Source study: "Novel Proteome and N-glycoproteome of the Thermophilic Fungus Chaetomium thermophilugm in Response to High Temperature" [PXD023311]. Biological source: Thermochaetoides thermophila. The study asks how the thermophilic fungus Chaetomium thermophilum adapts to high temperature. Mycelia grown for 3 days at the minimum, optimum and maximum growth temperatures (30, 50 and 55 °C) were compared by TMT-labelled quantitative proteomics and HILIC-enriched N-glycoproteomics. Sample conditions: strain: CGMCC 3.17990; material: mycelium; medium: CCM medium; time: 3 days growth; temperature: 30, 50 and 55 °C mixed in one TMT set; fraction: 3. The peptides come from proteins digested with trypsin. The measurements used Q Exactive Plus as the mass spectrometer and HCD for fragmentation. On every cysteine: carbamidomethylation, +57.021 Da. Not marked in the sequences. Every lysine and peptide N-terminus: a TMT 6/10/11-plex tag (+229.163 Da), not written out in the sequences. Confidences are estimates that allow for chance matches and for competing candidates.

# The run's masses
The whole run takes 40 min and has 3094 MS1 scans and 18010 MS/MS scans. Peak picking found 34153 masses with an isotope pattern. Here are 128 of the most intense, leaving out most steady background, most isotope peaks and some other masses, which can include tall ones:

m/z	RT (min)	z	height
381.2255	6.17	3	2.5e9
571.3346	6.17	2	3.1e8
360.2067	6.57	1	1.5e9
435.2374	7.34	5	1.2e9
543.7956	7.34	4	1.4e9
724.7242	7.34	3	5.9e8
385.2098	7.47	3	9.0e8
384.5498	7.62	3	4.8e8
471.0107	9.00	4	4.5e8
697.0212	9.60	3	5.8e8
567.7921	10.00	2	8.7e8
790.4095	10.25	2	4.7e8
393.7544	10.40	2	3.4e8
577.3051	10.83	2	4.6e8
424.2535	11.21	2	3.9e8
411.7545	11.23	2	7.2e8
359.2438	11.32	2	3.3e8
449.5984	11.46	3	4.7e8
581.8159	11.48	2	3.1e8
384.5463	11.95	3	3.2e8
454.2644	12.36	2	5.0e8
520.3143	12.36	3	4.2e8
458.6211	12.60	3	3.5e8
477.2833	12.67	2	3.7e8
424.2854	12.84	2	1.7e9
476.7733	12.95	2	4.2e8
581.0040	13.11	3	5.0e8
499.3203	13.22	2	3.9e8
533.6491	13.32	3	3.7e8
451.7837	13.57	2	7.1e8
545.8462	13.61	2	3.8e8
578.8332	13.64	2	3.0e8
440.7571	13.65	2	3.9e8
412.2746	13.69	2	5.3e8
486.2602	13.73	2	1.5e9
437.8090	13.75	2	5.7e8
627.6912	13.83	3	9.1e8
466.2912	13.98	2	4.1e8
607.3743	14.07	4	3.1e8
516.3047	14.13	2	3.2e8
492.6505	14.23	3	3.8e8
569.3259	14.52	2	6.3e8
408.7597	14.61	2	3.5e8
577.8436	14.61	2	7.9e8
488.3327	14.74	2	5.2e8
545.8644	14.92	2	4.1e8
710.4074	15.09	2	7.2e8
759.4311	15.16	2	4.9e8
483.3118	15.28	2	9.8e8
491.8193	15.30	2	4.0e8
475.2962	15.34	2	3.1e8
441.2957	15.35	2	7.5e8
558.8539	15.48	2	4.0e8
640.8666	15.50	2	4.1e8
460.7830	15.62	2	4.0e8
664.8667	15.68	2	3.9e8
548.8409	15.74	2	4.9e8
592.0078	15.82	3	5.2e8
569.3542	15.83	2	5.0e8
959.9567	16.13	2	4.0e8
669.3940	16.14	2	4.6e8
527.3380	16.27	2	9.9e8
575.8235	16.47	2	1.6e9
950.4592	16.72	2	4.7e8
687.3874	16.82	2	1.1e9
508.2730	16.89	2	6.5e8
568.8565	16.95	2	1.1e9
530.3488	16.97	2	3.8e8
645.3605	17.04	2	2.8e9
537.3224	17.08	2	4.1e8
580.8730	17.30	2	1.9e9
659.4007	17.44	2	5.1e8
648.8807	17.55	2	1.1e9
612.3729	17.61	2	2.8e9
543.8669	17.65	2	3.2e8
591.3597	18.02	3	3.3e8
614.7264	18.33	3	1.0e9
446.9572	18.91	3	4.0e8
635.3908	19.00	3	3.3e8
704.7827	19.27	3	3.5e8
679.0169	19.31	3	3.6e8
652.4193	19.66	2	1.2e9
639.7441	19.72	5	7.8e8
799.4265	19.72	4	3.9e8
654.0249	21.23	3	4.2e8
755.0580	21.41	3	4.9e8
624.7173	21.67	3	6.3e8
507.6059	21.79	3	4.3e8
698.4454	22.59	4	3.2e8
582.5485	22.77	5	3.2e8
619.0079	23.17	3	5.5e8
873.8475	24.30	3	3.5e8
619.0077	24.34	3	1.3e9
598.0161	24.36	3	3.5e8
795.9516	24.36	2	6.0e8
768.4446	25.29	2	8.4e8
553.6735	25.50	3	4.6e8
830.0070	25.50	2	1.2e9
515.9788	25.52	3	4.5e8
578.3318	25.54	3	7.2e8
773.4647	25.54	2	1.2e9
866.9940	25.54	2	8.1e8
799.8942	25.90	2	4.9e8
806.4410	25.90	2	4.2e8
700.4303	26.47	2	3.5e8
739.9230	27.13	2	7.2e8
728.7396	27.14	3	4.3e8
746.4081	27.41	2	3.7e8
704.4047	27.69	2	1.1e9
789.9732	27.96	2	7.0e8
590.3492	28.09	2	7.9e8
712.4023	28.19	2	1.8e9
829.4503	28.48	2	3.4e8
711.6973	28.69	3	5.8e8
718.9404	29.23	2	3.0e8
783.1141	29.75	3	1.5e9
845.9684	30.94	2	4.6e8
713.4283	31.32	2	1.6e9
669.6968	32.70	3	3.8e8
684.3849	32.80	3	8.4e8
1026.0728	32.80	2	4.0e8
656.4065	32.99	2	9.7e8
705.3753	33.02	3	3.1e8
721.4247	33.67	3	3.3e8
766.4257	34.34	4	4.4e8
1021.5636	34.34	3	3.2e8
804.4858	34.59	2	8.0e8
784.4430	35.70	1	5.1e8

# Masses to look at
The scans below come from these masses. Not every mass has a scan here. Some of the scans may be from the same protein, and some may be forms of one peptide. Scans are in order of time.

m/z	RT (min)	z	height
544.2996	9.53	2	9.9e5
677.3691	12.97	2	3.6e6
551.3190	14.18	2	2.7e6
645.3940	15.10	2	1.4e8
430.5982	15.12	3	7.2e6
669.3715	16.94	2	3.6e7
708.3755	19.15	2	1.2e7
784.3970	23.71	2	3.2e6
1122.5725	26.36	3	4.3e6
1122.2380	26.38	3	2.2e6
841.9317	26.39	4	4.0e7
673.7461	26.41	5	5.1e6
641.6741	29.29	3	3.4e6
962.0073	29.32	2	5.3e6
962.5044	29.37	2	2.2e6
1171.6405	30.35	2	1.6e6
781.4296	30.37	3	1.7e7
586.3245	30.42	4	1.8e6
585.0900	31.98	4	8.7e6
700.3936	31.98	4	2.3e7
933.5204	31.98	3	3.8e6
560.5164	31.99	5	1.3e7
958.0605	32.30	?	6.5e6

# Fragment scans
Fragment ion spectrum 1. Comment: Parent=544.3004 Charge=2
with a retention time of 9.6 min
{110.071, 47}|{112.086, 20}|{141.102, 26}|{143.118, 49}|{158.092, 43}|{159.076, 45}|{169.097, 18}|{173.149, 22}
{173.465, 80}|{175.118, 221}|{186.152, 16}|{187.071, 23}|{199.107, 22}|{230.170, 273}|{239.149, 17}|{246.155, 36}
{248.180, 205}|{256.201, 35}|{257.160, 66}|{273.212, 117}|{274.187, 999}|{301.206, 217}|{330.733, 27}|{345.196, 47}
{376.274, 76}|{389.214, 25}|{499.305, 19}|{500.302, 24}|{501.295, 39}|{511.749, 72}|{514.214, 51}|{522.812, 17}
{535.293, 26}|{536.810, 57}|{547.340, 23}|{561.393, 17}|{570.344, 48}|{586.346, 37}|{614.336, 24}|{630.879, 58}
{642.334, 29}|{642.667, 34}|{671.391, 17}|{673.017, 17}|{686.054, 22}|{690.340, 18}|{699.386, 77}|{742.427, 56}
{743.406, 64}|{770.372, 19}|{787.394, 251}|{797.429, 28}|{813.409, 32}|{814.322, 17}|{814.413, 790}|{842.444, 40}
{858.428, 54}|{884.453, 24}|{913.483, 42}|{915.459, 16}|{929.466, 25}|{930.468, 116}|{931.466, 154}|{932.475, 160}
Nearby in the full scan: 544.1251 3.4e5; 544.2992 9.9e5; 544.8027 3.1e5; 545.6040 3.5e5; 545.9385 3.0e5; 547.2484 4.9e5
Hits:
1) APTAEDVR - 99%
Source protein: Putative pre-mRNA splicing protein (CTHT_0038140, G0S8A6, Chaetomium thermophilum)
Fragment ions: imm(R-NH3) = 112.086 | y1-NH3 = 158.092 | y1 = 175.118 | PT internal = 199.107 | intact tag = 230.170 | y2-NH3 = 257.160 | a1 = 273.212 | y2 = 274.187 | b1 = 301.206 | y3 = 389.214 | b3 = 499.305 | PTAED internal = 514.214 | parent-H2O++ = 535.293 | b4 = 570.344 | a5 = 671.391 | y6 = 690.340 | b5 = 699.386 | y7-NH3 = 770.372 | y7 = 787.394 | b6 = 814.413 | b7 = 913.483

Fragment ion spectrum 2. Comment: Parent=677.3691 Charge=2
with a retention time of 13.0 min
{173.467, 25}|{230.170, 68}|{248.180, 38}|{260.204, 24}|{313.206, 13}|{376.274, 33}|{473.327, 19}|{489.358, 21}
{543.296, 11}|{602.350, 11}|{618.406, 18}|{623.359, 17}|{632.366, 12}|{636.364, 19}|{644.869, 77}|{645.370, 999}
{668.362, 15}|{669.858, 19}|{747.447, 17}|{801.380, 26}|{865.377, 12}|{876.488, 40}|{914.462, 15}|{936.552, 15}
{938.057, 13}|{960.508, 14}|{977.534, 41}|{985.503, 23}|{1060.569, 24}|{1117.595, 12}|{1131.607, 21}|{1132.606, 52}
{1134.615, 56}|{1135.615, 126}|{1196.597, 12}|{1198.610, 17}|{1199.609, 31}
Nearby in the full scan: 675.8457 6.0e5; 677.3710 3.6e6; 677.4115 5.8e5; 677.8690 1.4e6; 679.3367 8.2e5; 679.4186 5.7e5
Hits:
1) M[+15.9949]TEEELK - 90%
Source protein: Uncharacterized protein (CTHT_0028760, G0S7T6, Chaetomium thermophilum)
Fragment ions: intact tag = 230.170 | y1 = 376.274 | y2 = 489.358 | b3-CH4SO = 543.296 | y3 = 618.406 | parent-CH4SO++ = 645.370 | parent-H2O++ = 668.362 | y4 = 747.447 | b5-CH4SO = 801.380 | b5 = 865.377 | y5 = 876.488 | b6-CH4SO = 914.462 | y6-NH3 = 960.508 | y6 = 977.534

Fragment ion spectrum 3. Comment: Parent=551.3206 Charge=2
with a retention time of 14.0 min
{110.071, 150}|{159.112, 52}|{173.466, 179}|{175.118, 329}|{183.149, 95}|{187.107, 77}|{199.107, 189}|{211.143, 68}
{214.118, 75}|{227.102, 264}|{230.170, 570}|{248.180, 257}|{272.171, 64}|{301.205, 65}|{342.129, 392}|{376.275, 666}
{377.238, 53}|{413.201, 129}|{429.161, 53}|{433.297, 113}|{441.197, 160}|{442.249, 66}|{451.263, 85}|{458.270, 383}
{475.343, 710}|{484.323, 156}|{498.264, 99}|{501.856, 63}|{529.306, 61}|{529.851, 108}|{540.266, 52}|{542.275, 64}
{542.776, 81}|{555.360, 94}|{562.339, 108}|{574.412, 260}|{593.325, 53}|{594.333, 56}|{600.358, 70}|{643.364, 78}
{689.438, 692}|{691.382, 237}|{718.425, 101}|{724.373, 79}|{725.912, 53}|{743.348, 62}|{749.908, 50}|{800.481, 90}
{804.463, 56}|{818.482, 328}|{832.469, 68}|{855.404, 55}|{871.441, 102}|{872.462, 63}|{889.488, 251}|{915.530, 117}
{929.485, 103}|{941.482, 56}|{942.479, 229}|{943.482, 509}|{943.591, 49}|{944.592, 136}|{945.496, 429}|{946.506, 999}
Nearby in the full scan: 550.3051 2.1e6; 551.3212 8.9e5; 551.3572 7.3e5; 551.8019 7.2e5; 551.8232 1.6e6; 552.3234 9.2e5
Hits: no reliable match

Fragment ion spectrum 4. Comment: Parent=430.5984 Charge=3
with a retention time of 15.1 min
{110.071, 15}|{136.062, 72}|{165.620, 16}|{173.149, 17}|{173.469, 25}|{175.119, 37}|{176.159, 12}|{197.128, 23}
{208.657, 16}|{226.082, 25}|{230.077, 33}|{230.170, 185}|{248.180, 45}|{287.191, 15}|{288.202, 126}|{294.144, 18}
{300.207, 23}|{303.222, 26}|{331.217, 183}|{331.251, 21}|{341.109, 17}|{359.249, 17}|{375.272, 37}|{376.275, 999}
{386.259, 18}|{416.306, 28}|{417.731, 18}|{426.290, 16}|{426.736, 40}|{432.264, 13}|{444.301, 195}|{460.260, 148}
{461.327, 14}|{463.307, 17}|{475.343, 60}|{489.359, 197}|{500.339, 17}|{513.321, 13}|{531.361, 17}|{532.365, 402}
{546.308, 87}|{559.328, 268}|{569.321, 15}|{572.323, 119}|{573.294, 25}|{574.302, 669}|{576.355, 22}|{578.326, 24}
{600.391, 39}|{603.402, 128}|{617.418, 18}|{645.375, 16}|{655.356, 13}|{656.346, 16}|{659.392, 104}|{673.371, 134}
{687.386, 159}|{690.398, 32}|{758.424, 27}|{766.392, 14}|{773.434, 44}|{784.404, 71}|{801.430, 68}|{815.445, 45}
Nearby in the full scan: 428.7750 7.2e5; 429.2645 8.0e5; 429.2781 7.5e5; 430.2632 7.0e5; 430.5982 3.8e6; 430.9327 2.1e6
Hits:
1) TENIAGVK - 99%
Source protein: Uncharacterized protein (CTHT_0028760, G0S7T6, Chaetomium thermophilum)
Fragment ions: intact tag = 230.170 | a1 = 303.222 | b1 = 331.217 | y1-NH3 = 359.249 | y1 = 376.275 | a2 = 432.264 | b2 = 460.260 | y2 = 475.343 | y3 = 532.365 | a3 = 546.308 | b3 = 574.302 | y4 = 603.402 | a4 = 659.392 | b4 = 687.386 | b5 = 758.424 | b6 = 815.445

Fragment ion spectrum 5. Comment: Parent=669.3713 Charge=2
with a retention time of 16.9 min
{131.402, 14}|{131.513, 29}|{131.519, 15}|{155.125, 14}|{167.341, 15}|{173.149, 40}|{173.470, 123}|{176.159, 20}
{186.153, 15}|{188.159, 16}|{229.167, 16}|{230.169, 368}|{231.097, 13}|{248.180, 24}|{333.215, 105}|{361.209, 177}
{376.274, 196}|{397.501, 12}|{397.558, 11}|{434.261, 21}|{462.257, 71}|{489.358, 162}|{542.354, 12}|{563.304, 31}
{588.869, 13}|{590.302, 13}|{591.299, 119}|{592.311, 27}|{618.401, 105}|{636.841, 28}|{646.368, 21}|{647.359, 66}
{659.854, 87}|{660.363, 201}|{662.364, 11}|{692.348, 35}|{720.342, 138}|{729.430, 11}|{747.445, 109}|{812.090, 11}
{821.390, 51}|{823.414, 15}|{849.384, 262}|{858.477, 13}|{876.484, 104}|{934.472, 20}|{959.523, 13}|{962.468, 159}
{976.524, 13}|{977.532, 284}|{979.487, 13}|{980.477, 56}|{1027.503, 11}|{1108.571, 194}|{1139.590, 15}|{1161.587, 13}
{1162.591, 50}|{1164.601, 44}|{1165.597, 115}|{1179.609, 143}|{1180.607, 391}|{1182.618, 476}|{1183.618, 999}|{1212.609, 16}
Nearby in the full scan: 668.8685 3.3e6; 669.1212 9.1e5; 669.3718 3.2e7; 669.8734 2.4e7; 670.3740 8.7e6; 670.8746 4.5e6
Compared with scan 2, the neutral mass is about 16.00 Da lighter. Recurring here: that scan's y1, y2, y3, y4, y5 and y6. Shifted by that mass: scan 2's b5 to 849.384.
Hits:
1) MTEEELK - 99%
Source protein: Uncharacterized protein (CTHT_0028760, G0S7T6, Chaetomium thermophilum)
Fragment ions: intact tag = 230.169 | a1 = 333.215 | b1 = 361.209 | y1 = 376.274 | a2 = 434.261 | b2 = 462.257 | y2 = 489.358 | a3 = 563.304 | b3 = 591.299 | y3 = 618.401 | parent-H2O++ = 660.363 | a4 = 692.348 | b4 = 720.342 | y4-H2O = 729.430 | y4 = 747.445 | a5 = 821.390 | b5 = 849.384 | y5-H2O = 858.477 | y5 = 876.484 | a6 = 934.472 | y6-H2O = 959.523 | b6 = 962.468 | y6 = 977.532

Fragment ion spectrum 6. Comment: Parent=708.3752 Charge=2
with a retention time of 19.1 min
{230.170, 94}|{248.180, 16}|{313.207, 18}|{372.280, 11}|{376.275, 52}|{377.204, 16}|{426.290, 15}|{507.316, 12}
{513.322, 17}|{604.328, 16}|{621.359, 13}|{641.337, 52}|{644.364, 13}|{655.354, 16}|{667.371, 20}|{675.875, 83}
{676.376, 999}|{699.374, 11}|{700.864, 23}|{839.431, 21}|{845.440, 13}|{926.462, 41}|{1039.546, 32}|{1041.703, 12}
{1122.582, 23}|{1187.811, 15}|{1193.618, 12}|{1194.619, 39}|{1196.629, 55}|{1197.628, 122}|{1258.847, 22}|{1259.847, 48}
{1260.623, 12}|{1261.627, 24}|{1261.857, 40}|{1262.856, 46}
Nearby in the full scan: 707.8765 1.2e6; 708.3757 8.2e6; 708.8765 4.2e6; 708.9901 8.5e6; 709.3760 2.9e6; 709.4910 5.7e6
Hits:
1) M[+15.9949]LSMSNMK - 90%
Source protein: Uncharacterized protein (CTHT_0028760, G0S7T6, Chaetomium thermophilum)
Fragment ions: intact tag = 230.170 | y1 = 376.275 | b1 = 377.204 | b2-CH4SO = 426.290 | y2 = 507.316 | b3-CH4SO = 513.322 | y3-NH3 = 604.328 | y3 = 621.359 | b4-CH4SO = 644.364 | parent-CH4SO++ = 676.376 | parent-H2O++ = 699.374 | y5 = 839.431 | b6-CH4SO = 845.440 | y6 = 926.462 | y7 = 1039.546

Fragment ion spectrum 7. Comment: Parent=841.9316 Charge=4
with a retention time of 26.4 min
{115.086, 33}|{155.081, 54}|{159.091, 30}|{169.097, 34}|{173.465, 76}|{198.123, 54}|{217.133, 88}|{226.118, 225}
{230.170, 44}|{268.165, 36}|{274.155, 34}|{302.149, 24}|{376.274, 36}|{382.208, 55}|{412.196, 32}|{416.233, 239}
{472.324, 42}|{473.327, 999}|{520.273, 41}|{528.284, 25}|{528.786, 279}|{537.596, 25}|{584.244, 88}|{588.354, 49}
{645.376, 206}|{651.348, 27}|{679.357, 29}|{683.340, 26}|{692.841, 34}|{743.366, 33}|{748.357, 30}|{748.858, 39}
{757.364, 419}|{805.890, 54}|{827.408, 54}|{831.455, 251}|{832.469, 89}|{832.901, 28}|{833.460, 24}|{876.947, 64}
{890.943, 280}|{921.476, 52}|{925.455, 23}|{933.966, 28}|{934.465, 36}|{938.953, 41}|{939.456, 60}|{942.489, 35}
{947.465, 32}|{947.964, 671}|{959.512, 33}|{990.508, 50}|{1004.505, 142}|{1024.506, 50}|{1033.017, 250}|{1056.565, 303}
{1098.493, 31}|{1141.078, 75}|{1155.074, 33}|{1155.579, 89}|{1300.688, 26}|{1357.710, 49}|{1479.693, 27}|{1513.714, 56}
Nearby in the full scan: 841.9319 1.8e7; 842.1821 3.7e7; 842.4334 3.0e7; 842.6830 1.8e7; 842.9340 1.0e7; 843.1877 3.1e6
Hits:
1) ADHRPDFTNTEPAVNIGPFPQWGDPK - 99%
Source protein: Uncharacterized protein (CTHT_0028760, G0S7T6, Chaetomium thermophilum)
Fragment ions: GP internal = 155.081 | imm(W) = 159.091 | PA internal = 169.097 | PQ-CO internal = 198.123 | PQ internal = 226.118 | intact tag = 230.170 | PAV internal = 268.165 | GPF internal = 302.149 | y1 = 376.274 | PAVN internal = 382.208 | PQW internal = 412.196 | b2 = 416.233 | y2 = 473.327 | y7-NH3++ = 520.273 | y7++ = 528.786 | b12+++ = 537.596 | PQWGD internal = 584.244 | y3 = 588.354 | y4 = 645.376 | y10++ = 679.357 | b10++ = 692.841 | b11-H2O++ = 748.357 | b11-H2O++ iso1 = 748.858 | b11++ = 757.364 | b12++ = 805.890 | y5 = 831.455 | b13-NH3++ = 832.901 | b14++ = 890.943 | b6 = 921.476 | b15-H2O++ = 938.953 | b15-NH3++ = 939.456 | y6-NH3 = 942.489 | b15++ = 947.964 | y6 = 959.512 | b16++ = 1004.505 | b17-NH3++ = 1024.506 | b17++ = 1033.017 | y7 = 1056.565 | b19++ = 1155.074 | b19++ iso1 = 1155.579 | y9 = 1300.688 | y10 = 1357.710 | b11 = 1513.714

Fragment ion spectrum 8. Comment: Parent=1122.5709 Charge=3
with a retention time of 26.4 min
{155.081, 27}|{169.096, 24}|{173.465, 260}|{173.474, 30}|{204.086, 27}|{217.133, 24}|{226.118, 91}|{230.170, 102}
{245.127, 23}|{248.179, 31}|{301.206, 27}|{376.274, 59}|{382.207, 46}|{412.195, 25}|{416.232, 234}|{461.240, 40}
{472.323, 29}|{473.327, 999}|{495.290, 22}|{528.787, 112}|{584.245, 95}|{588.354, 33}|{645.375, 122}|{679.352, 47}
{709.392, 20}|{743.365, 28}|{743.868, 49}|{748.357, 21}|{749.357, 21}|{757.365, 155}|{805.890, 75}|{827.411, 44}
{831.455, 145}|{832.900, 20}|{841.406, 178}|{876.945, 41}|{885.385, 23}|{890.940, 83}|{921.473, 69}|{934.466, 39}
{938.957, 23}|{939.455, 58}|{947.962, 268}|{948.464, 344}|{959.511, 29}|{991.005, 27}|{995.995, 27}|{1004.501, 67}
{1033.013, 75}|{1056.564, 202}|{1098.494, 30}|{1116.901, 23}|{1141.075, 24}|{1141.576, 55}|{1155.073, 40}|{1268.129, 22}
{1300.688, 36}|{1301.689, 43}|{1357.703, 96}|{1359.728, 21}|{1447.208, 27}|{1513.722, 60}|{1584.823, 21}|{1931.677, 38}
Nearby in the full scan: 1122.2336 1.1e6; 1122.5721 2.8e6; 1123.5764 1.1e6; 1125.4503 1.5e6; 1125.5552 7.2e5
Hits:
1) ADHRPDFTNTEPAVNIGPFPQWGDPK isolated at M+1 - 99%
Source protein: Uncharacterized protein (CTHT_0028760, G0S7T6, Chaetomium thermophilum)
Fragment ions: GP internal = 155.081 | PA internal = 169.096 | PF-CO internal = 217.133 | PQ internal = 226.118 | intact tag = 230.170 | PF internal = 245.127 | b1 = 301.206 | y1 = 376.274 | PAVN internal = 382.207 | PQW internal = 412.195 | b2 = 416.232 | b6++ = 461.240 | y2 = 473.327 | PAVNI internal = 495.290 | y7++ = 528.787 | PQWGD internal = 584.245 | y3 = 588.354 | y4 = 645.375 | y10++ = 679.352 | b4 = 709.392 | b11-H2O++ = 748.357 | b11++ = 757.365 | b12++ = 805.890 | y5 = 831.455 | b13-NH3++ = 832.900 | b13++ = 841.406 | b14++ = 890.940 | b6 = 921.473 | b15-H2O++ = 938.957 | b15-NH3++ = 939.455 | b15++ = 947.962 | b15++ iso1 = 948.464 | y6 = 959.511 | b16-NH3++ = 995.995 | b16++ = 1004.501 | b17++ = 1033.013 | y7 = 1056.564 | b19++ = 1155.073 | y9 = 1300.688 | y9 iso1 = 1301.689 | y10 = 1357.703 | b11 = 1513.722 | y12 = 1584.823

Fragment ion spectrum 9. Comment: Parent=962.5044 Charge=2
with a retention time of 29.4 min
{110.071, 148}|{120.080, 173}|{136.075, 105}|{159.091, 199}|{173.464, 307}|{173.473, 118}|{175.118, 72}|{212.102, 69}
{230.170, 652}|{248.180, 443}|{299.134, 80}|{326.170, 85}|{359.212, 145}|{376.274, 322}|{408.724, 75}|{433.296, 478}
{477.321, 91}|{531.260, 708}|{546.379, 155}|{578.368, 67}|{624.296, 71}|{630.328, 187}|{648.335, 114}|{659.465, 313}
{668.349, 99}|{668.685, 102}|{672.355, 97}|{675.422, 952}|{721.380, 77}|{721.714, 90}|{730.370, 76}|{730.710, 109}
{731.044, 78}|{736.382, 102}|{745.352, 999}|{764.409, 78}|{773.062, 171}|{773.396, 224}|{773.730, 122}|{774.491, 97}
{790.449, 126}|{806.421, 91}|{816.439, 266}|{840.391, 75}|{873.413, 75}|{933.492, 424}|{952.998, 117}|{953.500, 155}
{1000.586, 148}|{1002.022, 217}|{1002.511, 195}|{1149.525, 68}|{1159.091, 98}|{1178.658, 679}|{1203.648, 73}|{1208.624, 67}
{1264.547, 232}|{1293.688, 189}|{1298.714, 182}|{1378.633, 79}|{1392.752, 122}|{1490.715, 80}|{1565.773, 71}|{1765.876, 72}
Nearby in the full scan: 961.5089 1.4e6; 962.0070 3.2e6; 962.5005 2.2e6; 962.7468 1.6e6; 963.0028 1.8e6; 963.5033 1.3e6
Hits:
1) EGDVDGAFEDLIGK isolated at M+1 - 99%
Source protein: Uncharacterized protein (CTHT_0015110, G0S1W9, Chaetomium thermophilum)
Fragment ions: imm(F) = 120.080 | intact tag = 230.170 | b1 = 359.212 | y1 = 376.274 | y2 = 433.296 | b3 = 531.260 | y3 = 546.379 | b4 = 630.328 | y4 = 659.465 | b5 = 745.352 | y5 = 774.491 | b7 = 873.413 | parent-H2O++ = 952.998 | parent-NH3++ = 953.500 | b9 = 1149.525 | y9 = 1178.658 | b10 = 1264.547 | y10 = 1293.688 | y11 = 1392.752 | b12 = 1490.715

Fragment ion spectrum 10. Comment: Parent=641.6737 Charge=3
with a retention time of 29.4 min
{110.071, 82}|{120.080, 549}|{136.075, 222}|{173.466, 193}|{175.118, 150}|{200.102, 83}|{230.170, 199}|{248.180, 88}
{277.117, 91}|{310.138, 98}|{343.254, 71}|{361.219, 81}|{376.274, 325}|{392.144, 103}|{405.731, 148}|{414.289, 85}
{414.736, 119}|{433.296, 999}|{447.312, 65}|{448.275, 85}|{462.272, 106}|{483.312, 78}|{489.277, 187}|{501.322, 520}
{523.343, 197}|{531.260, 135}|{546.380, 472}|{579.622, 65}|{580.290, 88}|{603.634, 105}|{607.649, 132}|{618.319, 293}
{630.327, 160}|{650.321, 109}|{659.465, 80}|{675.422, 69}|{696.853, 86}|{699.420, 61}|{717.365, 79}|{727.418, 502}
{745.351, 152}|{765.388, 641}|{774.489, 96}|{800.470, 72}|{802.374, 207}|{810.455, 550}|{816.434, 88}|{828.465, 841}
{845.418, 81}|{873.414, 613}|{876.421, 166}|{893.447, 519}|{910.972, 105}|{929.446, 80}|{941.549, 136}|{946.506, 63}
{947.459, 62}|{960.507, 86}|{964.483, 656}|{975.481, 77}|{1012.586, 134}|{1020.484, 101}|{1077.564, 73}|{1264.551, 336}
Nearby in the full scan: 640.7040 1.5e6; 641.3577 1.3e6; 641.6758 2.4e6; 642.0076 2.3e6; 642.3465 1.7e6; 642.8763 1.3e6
Hits:
1) EGDVDGAFEDLIGK - 99%
Source protein: Uncharacterized protein (CTHT_0015110, G0S1W9, Chaetomium thermophilum)
Fragment ions: imm(F) = 120.080 | intact tag = 230.170 | y1 = 376.274 | FED internal = 392.144 | y2 = 433.296 | b3 = 531.260 | y3 = 546.380 | b4 = 630.327 | y4 = 659.465 | b5 = 745.351 | y5 = 774.489 | b6 = 802.374 | a7 = 845.418 | b7 = 873.414 | b8 = 1020.484 | b10 = 1264.551

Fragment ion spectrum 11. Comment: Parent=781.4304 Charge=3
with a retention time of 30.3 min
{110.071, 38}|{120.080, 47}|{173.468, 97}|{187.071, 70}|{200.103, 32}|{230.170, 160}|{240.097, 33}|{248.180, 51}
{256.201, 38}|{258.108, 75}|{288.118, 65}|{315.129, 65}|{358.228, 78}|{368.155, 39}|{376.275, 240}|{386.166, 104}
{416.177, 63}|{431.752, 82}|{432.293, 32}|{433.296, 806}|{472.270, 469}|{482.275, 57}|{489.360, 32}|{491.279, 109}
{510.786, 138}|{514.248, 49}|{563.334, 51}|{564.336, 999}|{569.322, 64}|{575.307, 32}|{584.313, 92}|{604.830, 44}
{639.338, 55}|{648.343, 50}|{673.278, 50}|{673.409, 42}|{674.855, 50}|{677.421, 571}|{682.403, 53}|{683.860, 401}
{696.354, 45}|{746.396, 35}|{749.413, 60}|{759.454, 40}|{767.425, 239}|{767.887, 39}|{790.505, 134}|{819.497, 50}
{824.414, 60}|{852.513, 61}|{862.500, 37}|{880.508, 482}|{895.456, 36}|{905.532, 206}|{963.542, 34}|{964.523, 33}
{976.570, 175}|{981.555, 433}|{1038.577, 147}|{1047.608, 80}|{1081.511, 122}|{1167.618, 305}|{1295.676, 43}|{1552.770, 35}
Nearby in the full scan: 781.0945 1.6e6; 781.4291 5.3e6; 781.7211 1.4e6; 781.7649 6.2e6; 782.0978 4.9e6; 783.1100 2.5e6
Hits:
1) QNPPTLTGEQAADLIMGK - 99%
Source protein: GST N-terminal domain-containing protein (CTHT_0051910, G0SDI5, Chaetomium thermophilum)
Fragment ions: GE internal = 187.071 | QA internal = 200.103 | intact tag = 230.170 | EQ-H2O internal = 240.097 | EQ internal = 258.108 | TGE internal = 288.118 | GEQ internal = 315.129 | b1 = 358.228 | y1 = 376.275 | GEQA internal = 386.166 | TGEQ internal = 416.177 | y2 = 433.296 | b2 = 472.270 | y3 = 564.336 | b3 = 569.322 | y4 = 677.421 | b5-H2O = 749.413 | b5 = 767.425 | y5 = 790.505 | a6 = 852.513 | b6-H2O = 862.500 | b6 = 880.508 | y6 = 905.532 | b7-H2O = 963.542 | b7-NH3 = 964.523 | y7 = 976.570 | b7 = 981.555 | b8 = 1038.577 | y8 = 1047.608 | b9 = 1167.618 | b10 = 1295.676 | b13 = 1552.770

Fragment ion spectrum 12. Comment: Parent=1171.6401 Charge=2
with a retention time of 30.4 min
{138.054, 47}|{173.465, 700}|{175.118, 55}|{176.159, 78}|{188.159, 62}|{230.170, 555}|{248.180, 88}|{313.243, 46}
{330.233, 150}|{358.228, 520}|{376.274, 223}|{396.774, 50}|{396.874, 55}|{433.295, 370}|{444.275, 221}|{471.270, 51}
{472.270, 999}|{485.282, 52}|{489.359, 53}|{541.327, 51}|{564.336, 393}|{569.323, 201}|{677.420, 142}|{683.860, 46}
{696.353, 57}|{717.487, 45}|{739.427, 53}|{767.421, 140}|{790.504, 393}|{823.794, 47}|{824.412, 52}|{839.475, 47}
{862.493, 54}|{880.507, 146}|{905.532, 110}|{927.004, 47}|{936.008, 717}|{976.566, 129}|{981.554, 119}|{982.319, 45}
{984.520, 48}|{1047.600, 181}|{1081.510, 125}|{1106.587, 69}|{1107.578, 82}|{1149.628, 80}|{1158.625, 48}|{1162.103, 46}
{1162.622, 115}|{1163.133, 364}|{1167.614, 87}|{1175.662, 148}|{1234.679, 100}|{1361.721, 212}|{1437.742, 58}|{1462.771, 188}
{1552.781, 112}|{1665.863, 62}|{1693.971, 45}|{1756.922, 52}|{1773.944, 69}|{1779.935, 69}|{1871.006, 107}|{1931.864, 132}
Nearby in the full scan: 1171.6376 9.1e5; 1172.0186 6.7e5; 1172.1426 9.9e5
The same neutral mass as scan 11, in a different charge state and at about the same time. Shared peaks include that scan's y1, y2, y3, y4, y5, y6, y7 and y8.
Hits:
1) QNPPTLTGEQAADLIMGK - 99%
Source protein: GST N-terminal domain-containing protein (CTHT_0051910, G0SDI5, Chaetomium thermophilum)
Fragment ions: intact tag = 230.170 | a1 = 330.233 | b1 = 358.228 | y1 = 376.274 | y2 = 433.295 | a2 = 444.275 | b2 = 472.270 | a3 = 541.327 | y3 = 564.336 | b3 = 569.323 | y4 = 677.420 | a5 = 739.427 | b5 = 767.421 | y5 = 790.504 | b6-H2O = 862.493 | b6 = 880.507 | y6 = 905.532 | y16-H2O++ = 927.004 | y16++ = 936.008 | y7 = 976.566 | b7 = 981.554 | y17-NH3++ = 984.520 | y8 = 1047.600 | y9-NH3 = 1158.625 | parent-NH3++ = 1163.133 | b9 = 1167.614 | y9 = 1175.662 | y11 = 1361.721 | b12 = 1437.742 | y12 = 1462.771 | b13 = 1552.781 | b14 = 1665.863 | y15-NH3 = 1756.922 | y15 = 1773.944 | y16 = 1871.006

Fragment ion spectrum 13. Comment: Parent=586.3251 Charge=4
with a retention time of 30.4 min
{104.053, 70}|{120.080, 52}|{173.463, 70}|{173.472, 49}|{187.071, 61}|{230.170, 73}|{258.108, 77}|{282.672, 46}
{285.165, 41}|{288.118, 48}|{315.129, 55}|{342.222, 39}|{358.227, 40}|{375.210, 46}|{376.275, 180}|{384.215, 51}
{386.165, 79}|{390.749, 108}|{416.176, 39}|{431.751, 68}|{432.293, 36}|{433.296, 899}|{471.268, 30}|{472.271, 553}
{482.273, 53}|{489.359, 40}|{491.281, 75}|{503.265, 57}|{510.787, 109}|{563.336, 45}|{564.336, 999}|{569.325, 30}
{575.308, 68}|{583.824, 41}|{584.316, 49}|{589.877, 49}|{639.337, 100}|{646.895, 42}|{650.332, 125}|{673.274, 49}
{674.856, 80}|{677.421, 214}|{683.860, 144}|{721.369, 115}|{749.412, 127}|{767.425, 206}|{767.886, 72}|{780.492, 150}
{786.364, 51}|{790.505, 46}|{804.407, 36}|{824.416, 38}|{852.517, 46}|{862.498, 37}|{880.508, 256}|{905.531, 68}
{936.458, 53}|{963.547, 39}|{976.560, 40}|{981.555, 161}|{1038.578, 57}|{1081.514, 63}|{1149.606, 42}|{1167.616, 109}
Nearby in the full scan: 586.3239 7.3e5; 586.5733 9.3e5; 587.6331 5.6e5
Same neutral mass as scan 11, in a different charge state and at about the same time. The peaks in common include that scan's b9, y1, y2, y3, y4, y5, y6 and y7.
Hits:
1) QNPPTLTGEQAADLIMGK - 99%
Source protein: GST N-terminal domain-containing protein (CTHT_0051910, G0SDI5, Chaetomium thermophilum)
Fragment ions: imm(M) = 104.053 | GE internal = 187.071 | intact tag = 230.170 | EQ internal = 258.108 | y3++ = 282.672 | TGE internal = 288.118 | GEQ internal = 315.129 | b1 = 358.227 | y1 = 376.275 | GEQA internal = 386.165 | TGEQ internal = 416.176 | y2 = 433.296 | b2 = 472.271 | y3 = 564.336 | b3 = 569.325 | y4 = 677.421 | b5-H2O = 749.412 | b5 = 767.425 | y5 = 790.505 | a6 = 852.517 | b6-H2O = 862.498 | b6 = 880.508 | y6 = 905.531 | b7-H2O = 963.547 | y7 = 976.560 | b7 = 981.555 | b8 = 1038.578 | b9-H2O = 1149.606 | b9 = 1167.616

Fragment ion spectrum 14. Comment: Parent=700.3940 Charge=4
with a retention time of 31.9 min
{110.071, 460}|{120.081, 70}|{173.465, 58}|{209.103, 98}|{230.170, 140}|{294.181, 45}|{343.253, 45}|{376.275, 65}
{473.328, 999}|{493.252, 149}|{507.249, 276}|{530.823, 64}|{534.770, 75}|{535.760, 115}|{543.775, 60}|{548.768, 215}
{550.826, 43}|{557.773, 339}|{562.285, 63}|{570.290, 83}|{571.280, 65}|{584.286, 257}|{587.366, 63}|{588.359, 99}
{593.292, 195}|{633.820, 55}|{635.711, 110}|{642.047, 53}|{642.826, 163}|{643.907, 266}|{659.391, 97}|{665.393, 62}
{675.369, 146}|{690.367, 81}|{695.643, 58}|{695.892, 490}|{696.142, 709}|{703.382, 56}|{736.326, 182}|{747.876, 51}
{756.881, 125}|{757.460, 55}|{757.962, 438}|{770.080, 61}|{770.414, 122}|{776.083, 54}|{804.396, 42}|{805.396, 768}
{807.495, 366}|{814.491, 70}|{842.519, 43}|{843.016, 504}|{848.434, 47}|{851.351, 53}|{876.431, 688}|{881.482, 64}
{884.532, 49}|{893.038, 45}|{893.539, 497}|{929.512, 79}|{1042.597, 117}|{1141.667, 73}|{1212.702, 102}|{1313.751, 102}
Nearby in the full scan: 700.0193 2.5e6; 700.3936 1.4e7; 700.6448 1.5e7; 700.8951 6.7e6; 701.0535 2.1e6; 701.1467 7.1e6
Hits:
1) ISMEDAHTAVLDLLKDDPK - 99%
Source protein: Protein phosphatase 2C homolog 2 (CTHT_0050940, G0SD91, Chaetomium thermophilum)
Fragment ions: imm(H) = 110.071 | AH internal = 209.103 | intact tag = 230.170 | b1 = 343.253 | y1 = 376.275 | y2 = 473.328 | b7++ = 507.249 | y5++ = 530.823 | b8-H2O++ = 548.768 | b8++ = 557.773 | b9-H2O++ = 584.286 | y6++ = 587.366 | y3 = 588.359 | b9++ = 593.292 | b10-H2O++ = 633.820 | b10++ = 642.826 | y7++ = 643.907 | y14+++ = 665.393 | b4 = 690.367 | parent-H2O++++ = 695.892 | parent-NH3++++ = 696.142 | y4 = 703.382 | b12-H2O++ = 747.876 | b12++ = 756.881 | y9++ = 757.962 | b17+++ = 776.083 | b5 = 805.396 | y10++ = 807.495 | y11++ = 843.016 | a6 = 848.434 | b6 = 876.431 | y12-H2O++ = 884.532 | y12++ = 893.539
Further peaks fit a co-eluting peptide: QGM[+15.9949]LPLTFIDPADYDR (3+, m/z 699.69): b3 = 562.285 | b4 = 675.369 | y6 = 736.326 | y7 = 851.351

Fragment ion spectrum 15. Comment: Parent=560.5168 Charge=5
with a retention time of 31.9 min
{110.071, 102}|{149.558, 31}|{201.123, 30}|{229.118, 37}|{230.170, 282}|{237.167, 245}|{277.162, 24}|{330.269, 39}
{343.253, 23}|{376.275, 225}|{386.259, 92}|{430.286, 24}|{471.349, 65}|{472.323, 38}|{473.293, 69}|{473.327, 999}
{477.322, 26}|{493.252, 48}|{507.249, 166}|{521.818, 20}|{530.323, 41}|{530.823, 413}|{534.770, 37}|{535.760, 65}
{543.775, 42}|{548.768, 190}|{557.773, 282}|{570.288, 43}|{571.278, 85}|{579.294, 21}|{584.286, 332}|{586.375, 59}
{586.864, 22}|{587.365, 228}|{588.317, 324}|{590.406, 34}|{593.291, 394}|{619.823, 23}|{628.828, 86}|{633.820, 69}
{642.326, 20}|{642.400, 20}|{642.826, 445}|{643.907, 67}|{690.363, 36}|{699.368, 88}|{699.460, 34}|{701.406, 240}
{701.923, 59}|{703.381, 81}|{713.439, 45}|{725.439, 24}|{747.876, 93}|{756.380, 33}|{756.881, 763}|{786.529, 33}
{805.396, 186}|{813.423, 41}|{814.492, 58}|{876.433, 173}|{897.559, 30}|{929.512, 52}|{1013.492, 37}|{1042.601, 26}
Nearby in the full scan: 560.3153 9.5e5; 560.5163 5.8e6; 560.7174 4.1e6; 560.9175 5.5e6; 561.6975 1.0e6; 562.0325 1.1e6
Same neutral mass as scan 14, at another charge and at about the same time. Recurring here: that scan's b10++, b12++, y1, y2, y4, y5++, y6++ and y7++.
Hits:
1) ISMEDAHTAVLDLLKDDPK - 99%
Source protein: Protein phosphatase 2C homolog 2 (CTHT_0050940, G0SD91, Chaetomium thermophilum)
Fragment ions: imm(H) = 110.071 | LD-CO internal = 201.123 | LD internal = 229.118 | intact tag = 230.170 | y2++ = 237.167 | b1 = 343.253 | y1 = 376.275 | b2 = 430.286 | LK internal = 471.349 | KD internal = 473.293 | y2 = 473.327 | b7++ = 507.249 | y5-H2O++ = 521.818 | y5++ = 530.823 | b8-H2O++ = 548.768 | b8++ = 557.773 | b9-H2O++ = 584.286 | LKD internal = 586.375 | y6++ = 587.365 | KDD internal = 588.317 | b9++ = 593.291 | b10-H2O++ = 633.820 | b10++ = 642.826 | y7++ = 643.907 | b4 = 690.363 | b11++ = 699.368 | DLLK internal = 699.460 | LKDD internal = 701.406 | y4 = 703.381 | b12-H2O++ = 747.876 | b12++ = 756.881 | b5 = 805.396 | b13++ = 813.423 | b6 = 876.433 | b7 = 1013.492

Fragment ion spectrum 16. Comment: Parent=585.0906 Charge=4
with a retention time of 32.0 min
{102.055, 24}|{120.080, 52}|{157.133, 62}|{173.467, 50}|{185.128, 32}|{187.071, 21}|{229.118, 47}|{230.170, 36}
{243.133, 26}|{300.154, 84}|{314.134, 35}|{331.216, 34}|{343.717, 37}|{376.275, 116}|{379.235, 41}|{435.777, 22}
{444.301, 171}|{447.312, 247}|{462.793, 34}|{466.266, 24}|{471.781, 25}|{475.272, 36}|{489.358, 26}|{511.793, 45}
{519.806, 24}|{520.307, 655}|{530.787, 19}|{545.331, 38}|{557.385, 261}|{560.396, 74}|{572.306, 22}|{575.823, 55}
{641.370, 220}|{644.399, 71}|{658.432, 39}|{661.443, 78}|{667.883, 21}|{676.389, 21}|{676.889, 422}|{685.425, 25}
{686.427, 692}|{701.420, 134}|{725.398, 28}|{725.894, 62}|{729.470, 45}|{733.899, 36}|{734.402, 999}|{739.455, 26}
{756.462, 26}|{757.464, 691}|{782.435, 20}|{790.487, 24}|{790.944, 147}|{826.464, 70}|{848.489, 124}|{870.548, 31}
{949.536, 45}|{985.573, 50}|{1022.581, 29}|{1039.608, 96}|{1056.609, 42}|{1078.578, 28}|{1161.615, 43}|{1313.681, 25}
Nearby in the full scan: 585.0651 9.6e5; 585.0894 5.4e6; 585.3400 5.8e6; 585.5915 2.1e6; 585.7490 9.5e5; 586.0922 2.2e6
Hits: no confident match

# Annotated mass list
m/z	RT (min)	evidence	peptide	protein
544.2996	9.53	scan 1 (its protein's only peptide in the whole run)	APTAEDVR	Putative pre-mRNA splicing protein (G0S8A6) (rests on one peptide)
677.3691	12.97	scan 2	M[+15.9949]TEEELK	Uncharacterized protein (G0S7T6)
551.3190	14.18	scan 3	unassigned	-
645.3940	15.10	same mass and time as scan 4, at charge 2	TENIAGVK	Uncharacterized protein (G0S7T6)
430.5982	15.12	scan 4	TENIAGVK	Uncharacterized protein (G0S7T6)
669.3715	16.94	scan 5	MTEEELK	Uncharacterized protein (G0S7T6)
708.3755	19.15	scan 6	M[+15.9949]LSMSNMK	Uncharacterized protein (G0S7T6)
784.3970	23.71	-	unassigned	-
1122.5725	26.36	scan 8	ADHRPDFTNTEPAVNIGPFPQWGDPK isolated at M+1	Uncharacterized protein (G0S7T6)
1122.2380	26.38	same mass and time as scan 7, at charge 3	ADHRPDFTNTEPAVNIGPFPQWGDPK	Uncharacterized protein (G0S7T6)
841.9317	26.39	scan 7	ADHRPDFTNTEPAVNIGPFPQWGDPK	Uncharacterized protein (G0S7T6)
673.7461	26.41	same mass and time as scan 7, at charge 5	ADHRPDFTNTEPAVNIGPFPQWGDPK	Uncharacterized protein (G0S7T6)
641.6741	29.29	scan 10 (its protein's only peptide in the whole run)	EGDVDGAFEDLIGK	Uncharacterized protein (G0S1W9) (rests on one peptide)
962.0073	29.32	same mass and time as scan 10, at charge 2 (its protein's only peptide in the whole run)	EGDVDGAFEDLIGK	Uncharacterized protein (G0S1W9) (rests on one peptide)
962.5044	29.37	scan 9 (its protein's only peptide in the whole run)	EGDVDGAFEDLIGK isolated at M+1	Uncharacterized protein (G0S1W9) (rests on one peptide)
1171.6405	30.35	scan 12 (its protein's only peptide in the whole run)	QNPPTLTGEQAADLIMGK	GST N-terminal domain-containing protein (G0SDI5) (rests on one peptide)
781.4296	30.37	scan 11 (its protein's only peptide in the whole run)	QNPPTLTGEQAADLIMGK	GST N-terminal domain-containing protein (G0SDI5) (rests on one peptide)
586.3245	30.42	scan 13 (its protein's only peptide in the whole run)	QNPPTLTGEQAADLIMGK	GST N-terminal domain-containing protein (G0SDI5) (rests on one peptide)
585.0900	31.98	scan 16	unassigned	-
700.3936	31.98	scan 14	ISMEDAHTAVLDLLKDDPK	Protein phosphatase 2C homolog 2 (G0SD91)
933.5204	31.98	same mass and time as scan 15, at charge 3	ISMEDAHTAVLDLLKDDPK	Protein phosphatase 2C homolog 2 (G0SD91)
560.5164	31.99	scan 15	ISMEDAHTAVLDLLKDDPK	Protein phosphatase 2C homolog 2 (G0SD91)
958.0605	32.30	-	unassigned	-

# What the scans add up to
- Scans 2, 4, 5, 6, 7 and 8: 4 peptides of Uncharacterized protein (CTHT_0028760, G0S7T6, Chaetomium thermophilum). These scans cover residues 166-191, 403-410, 433-440 and 485-491 of its 500 residues.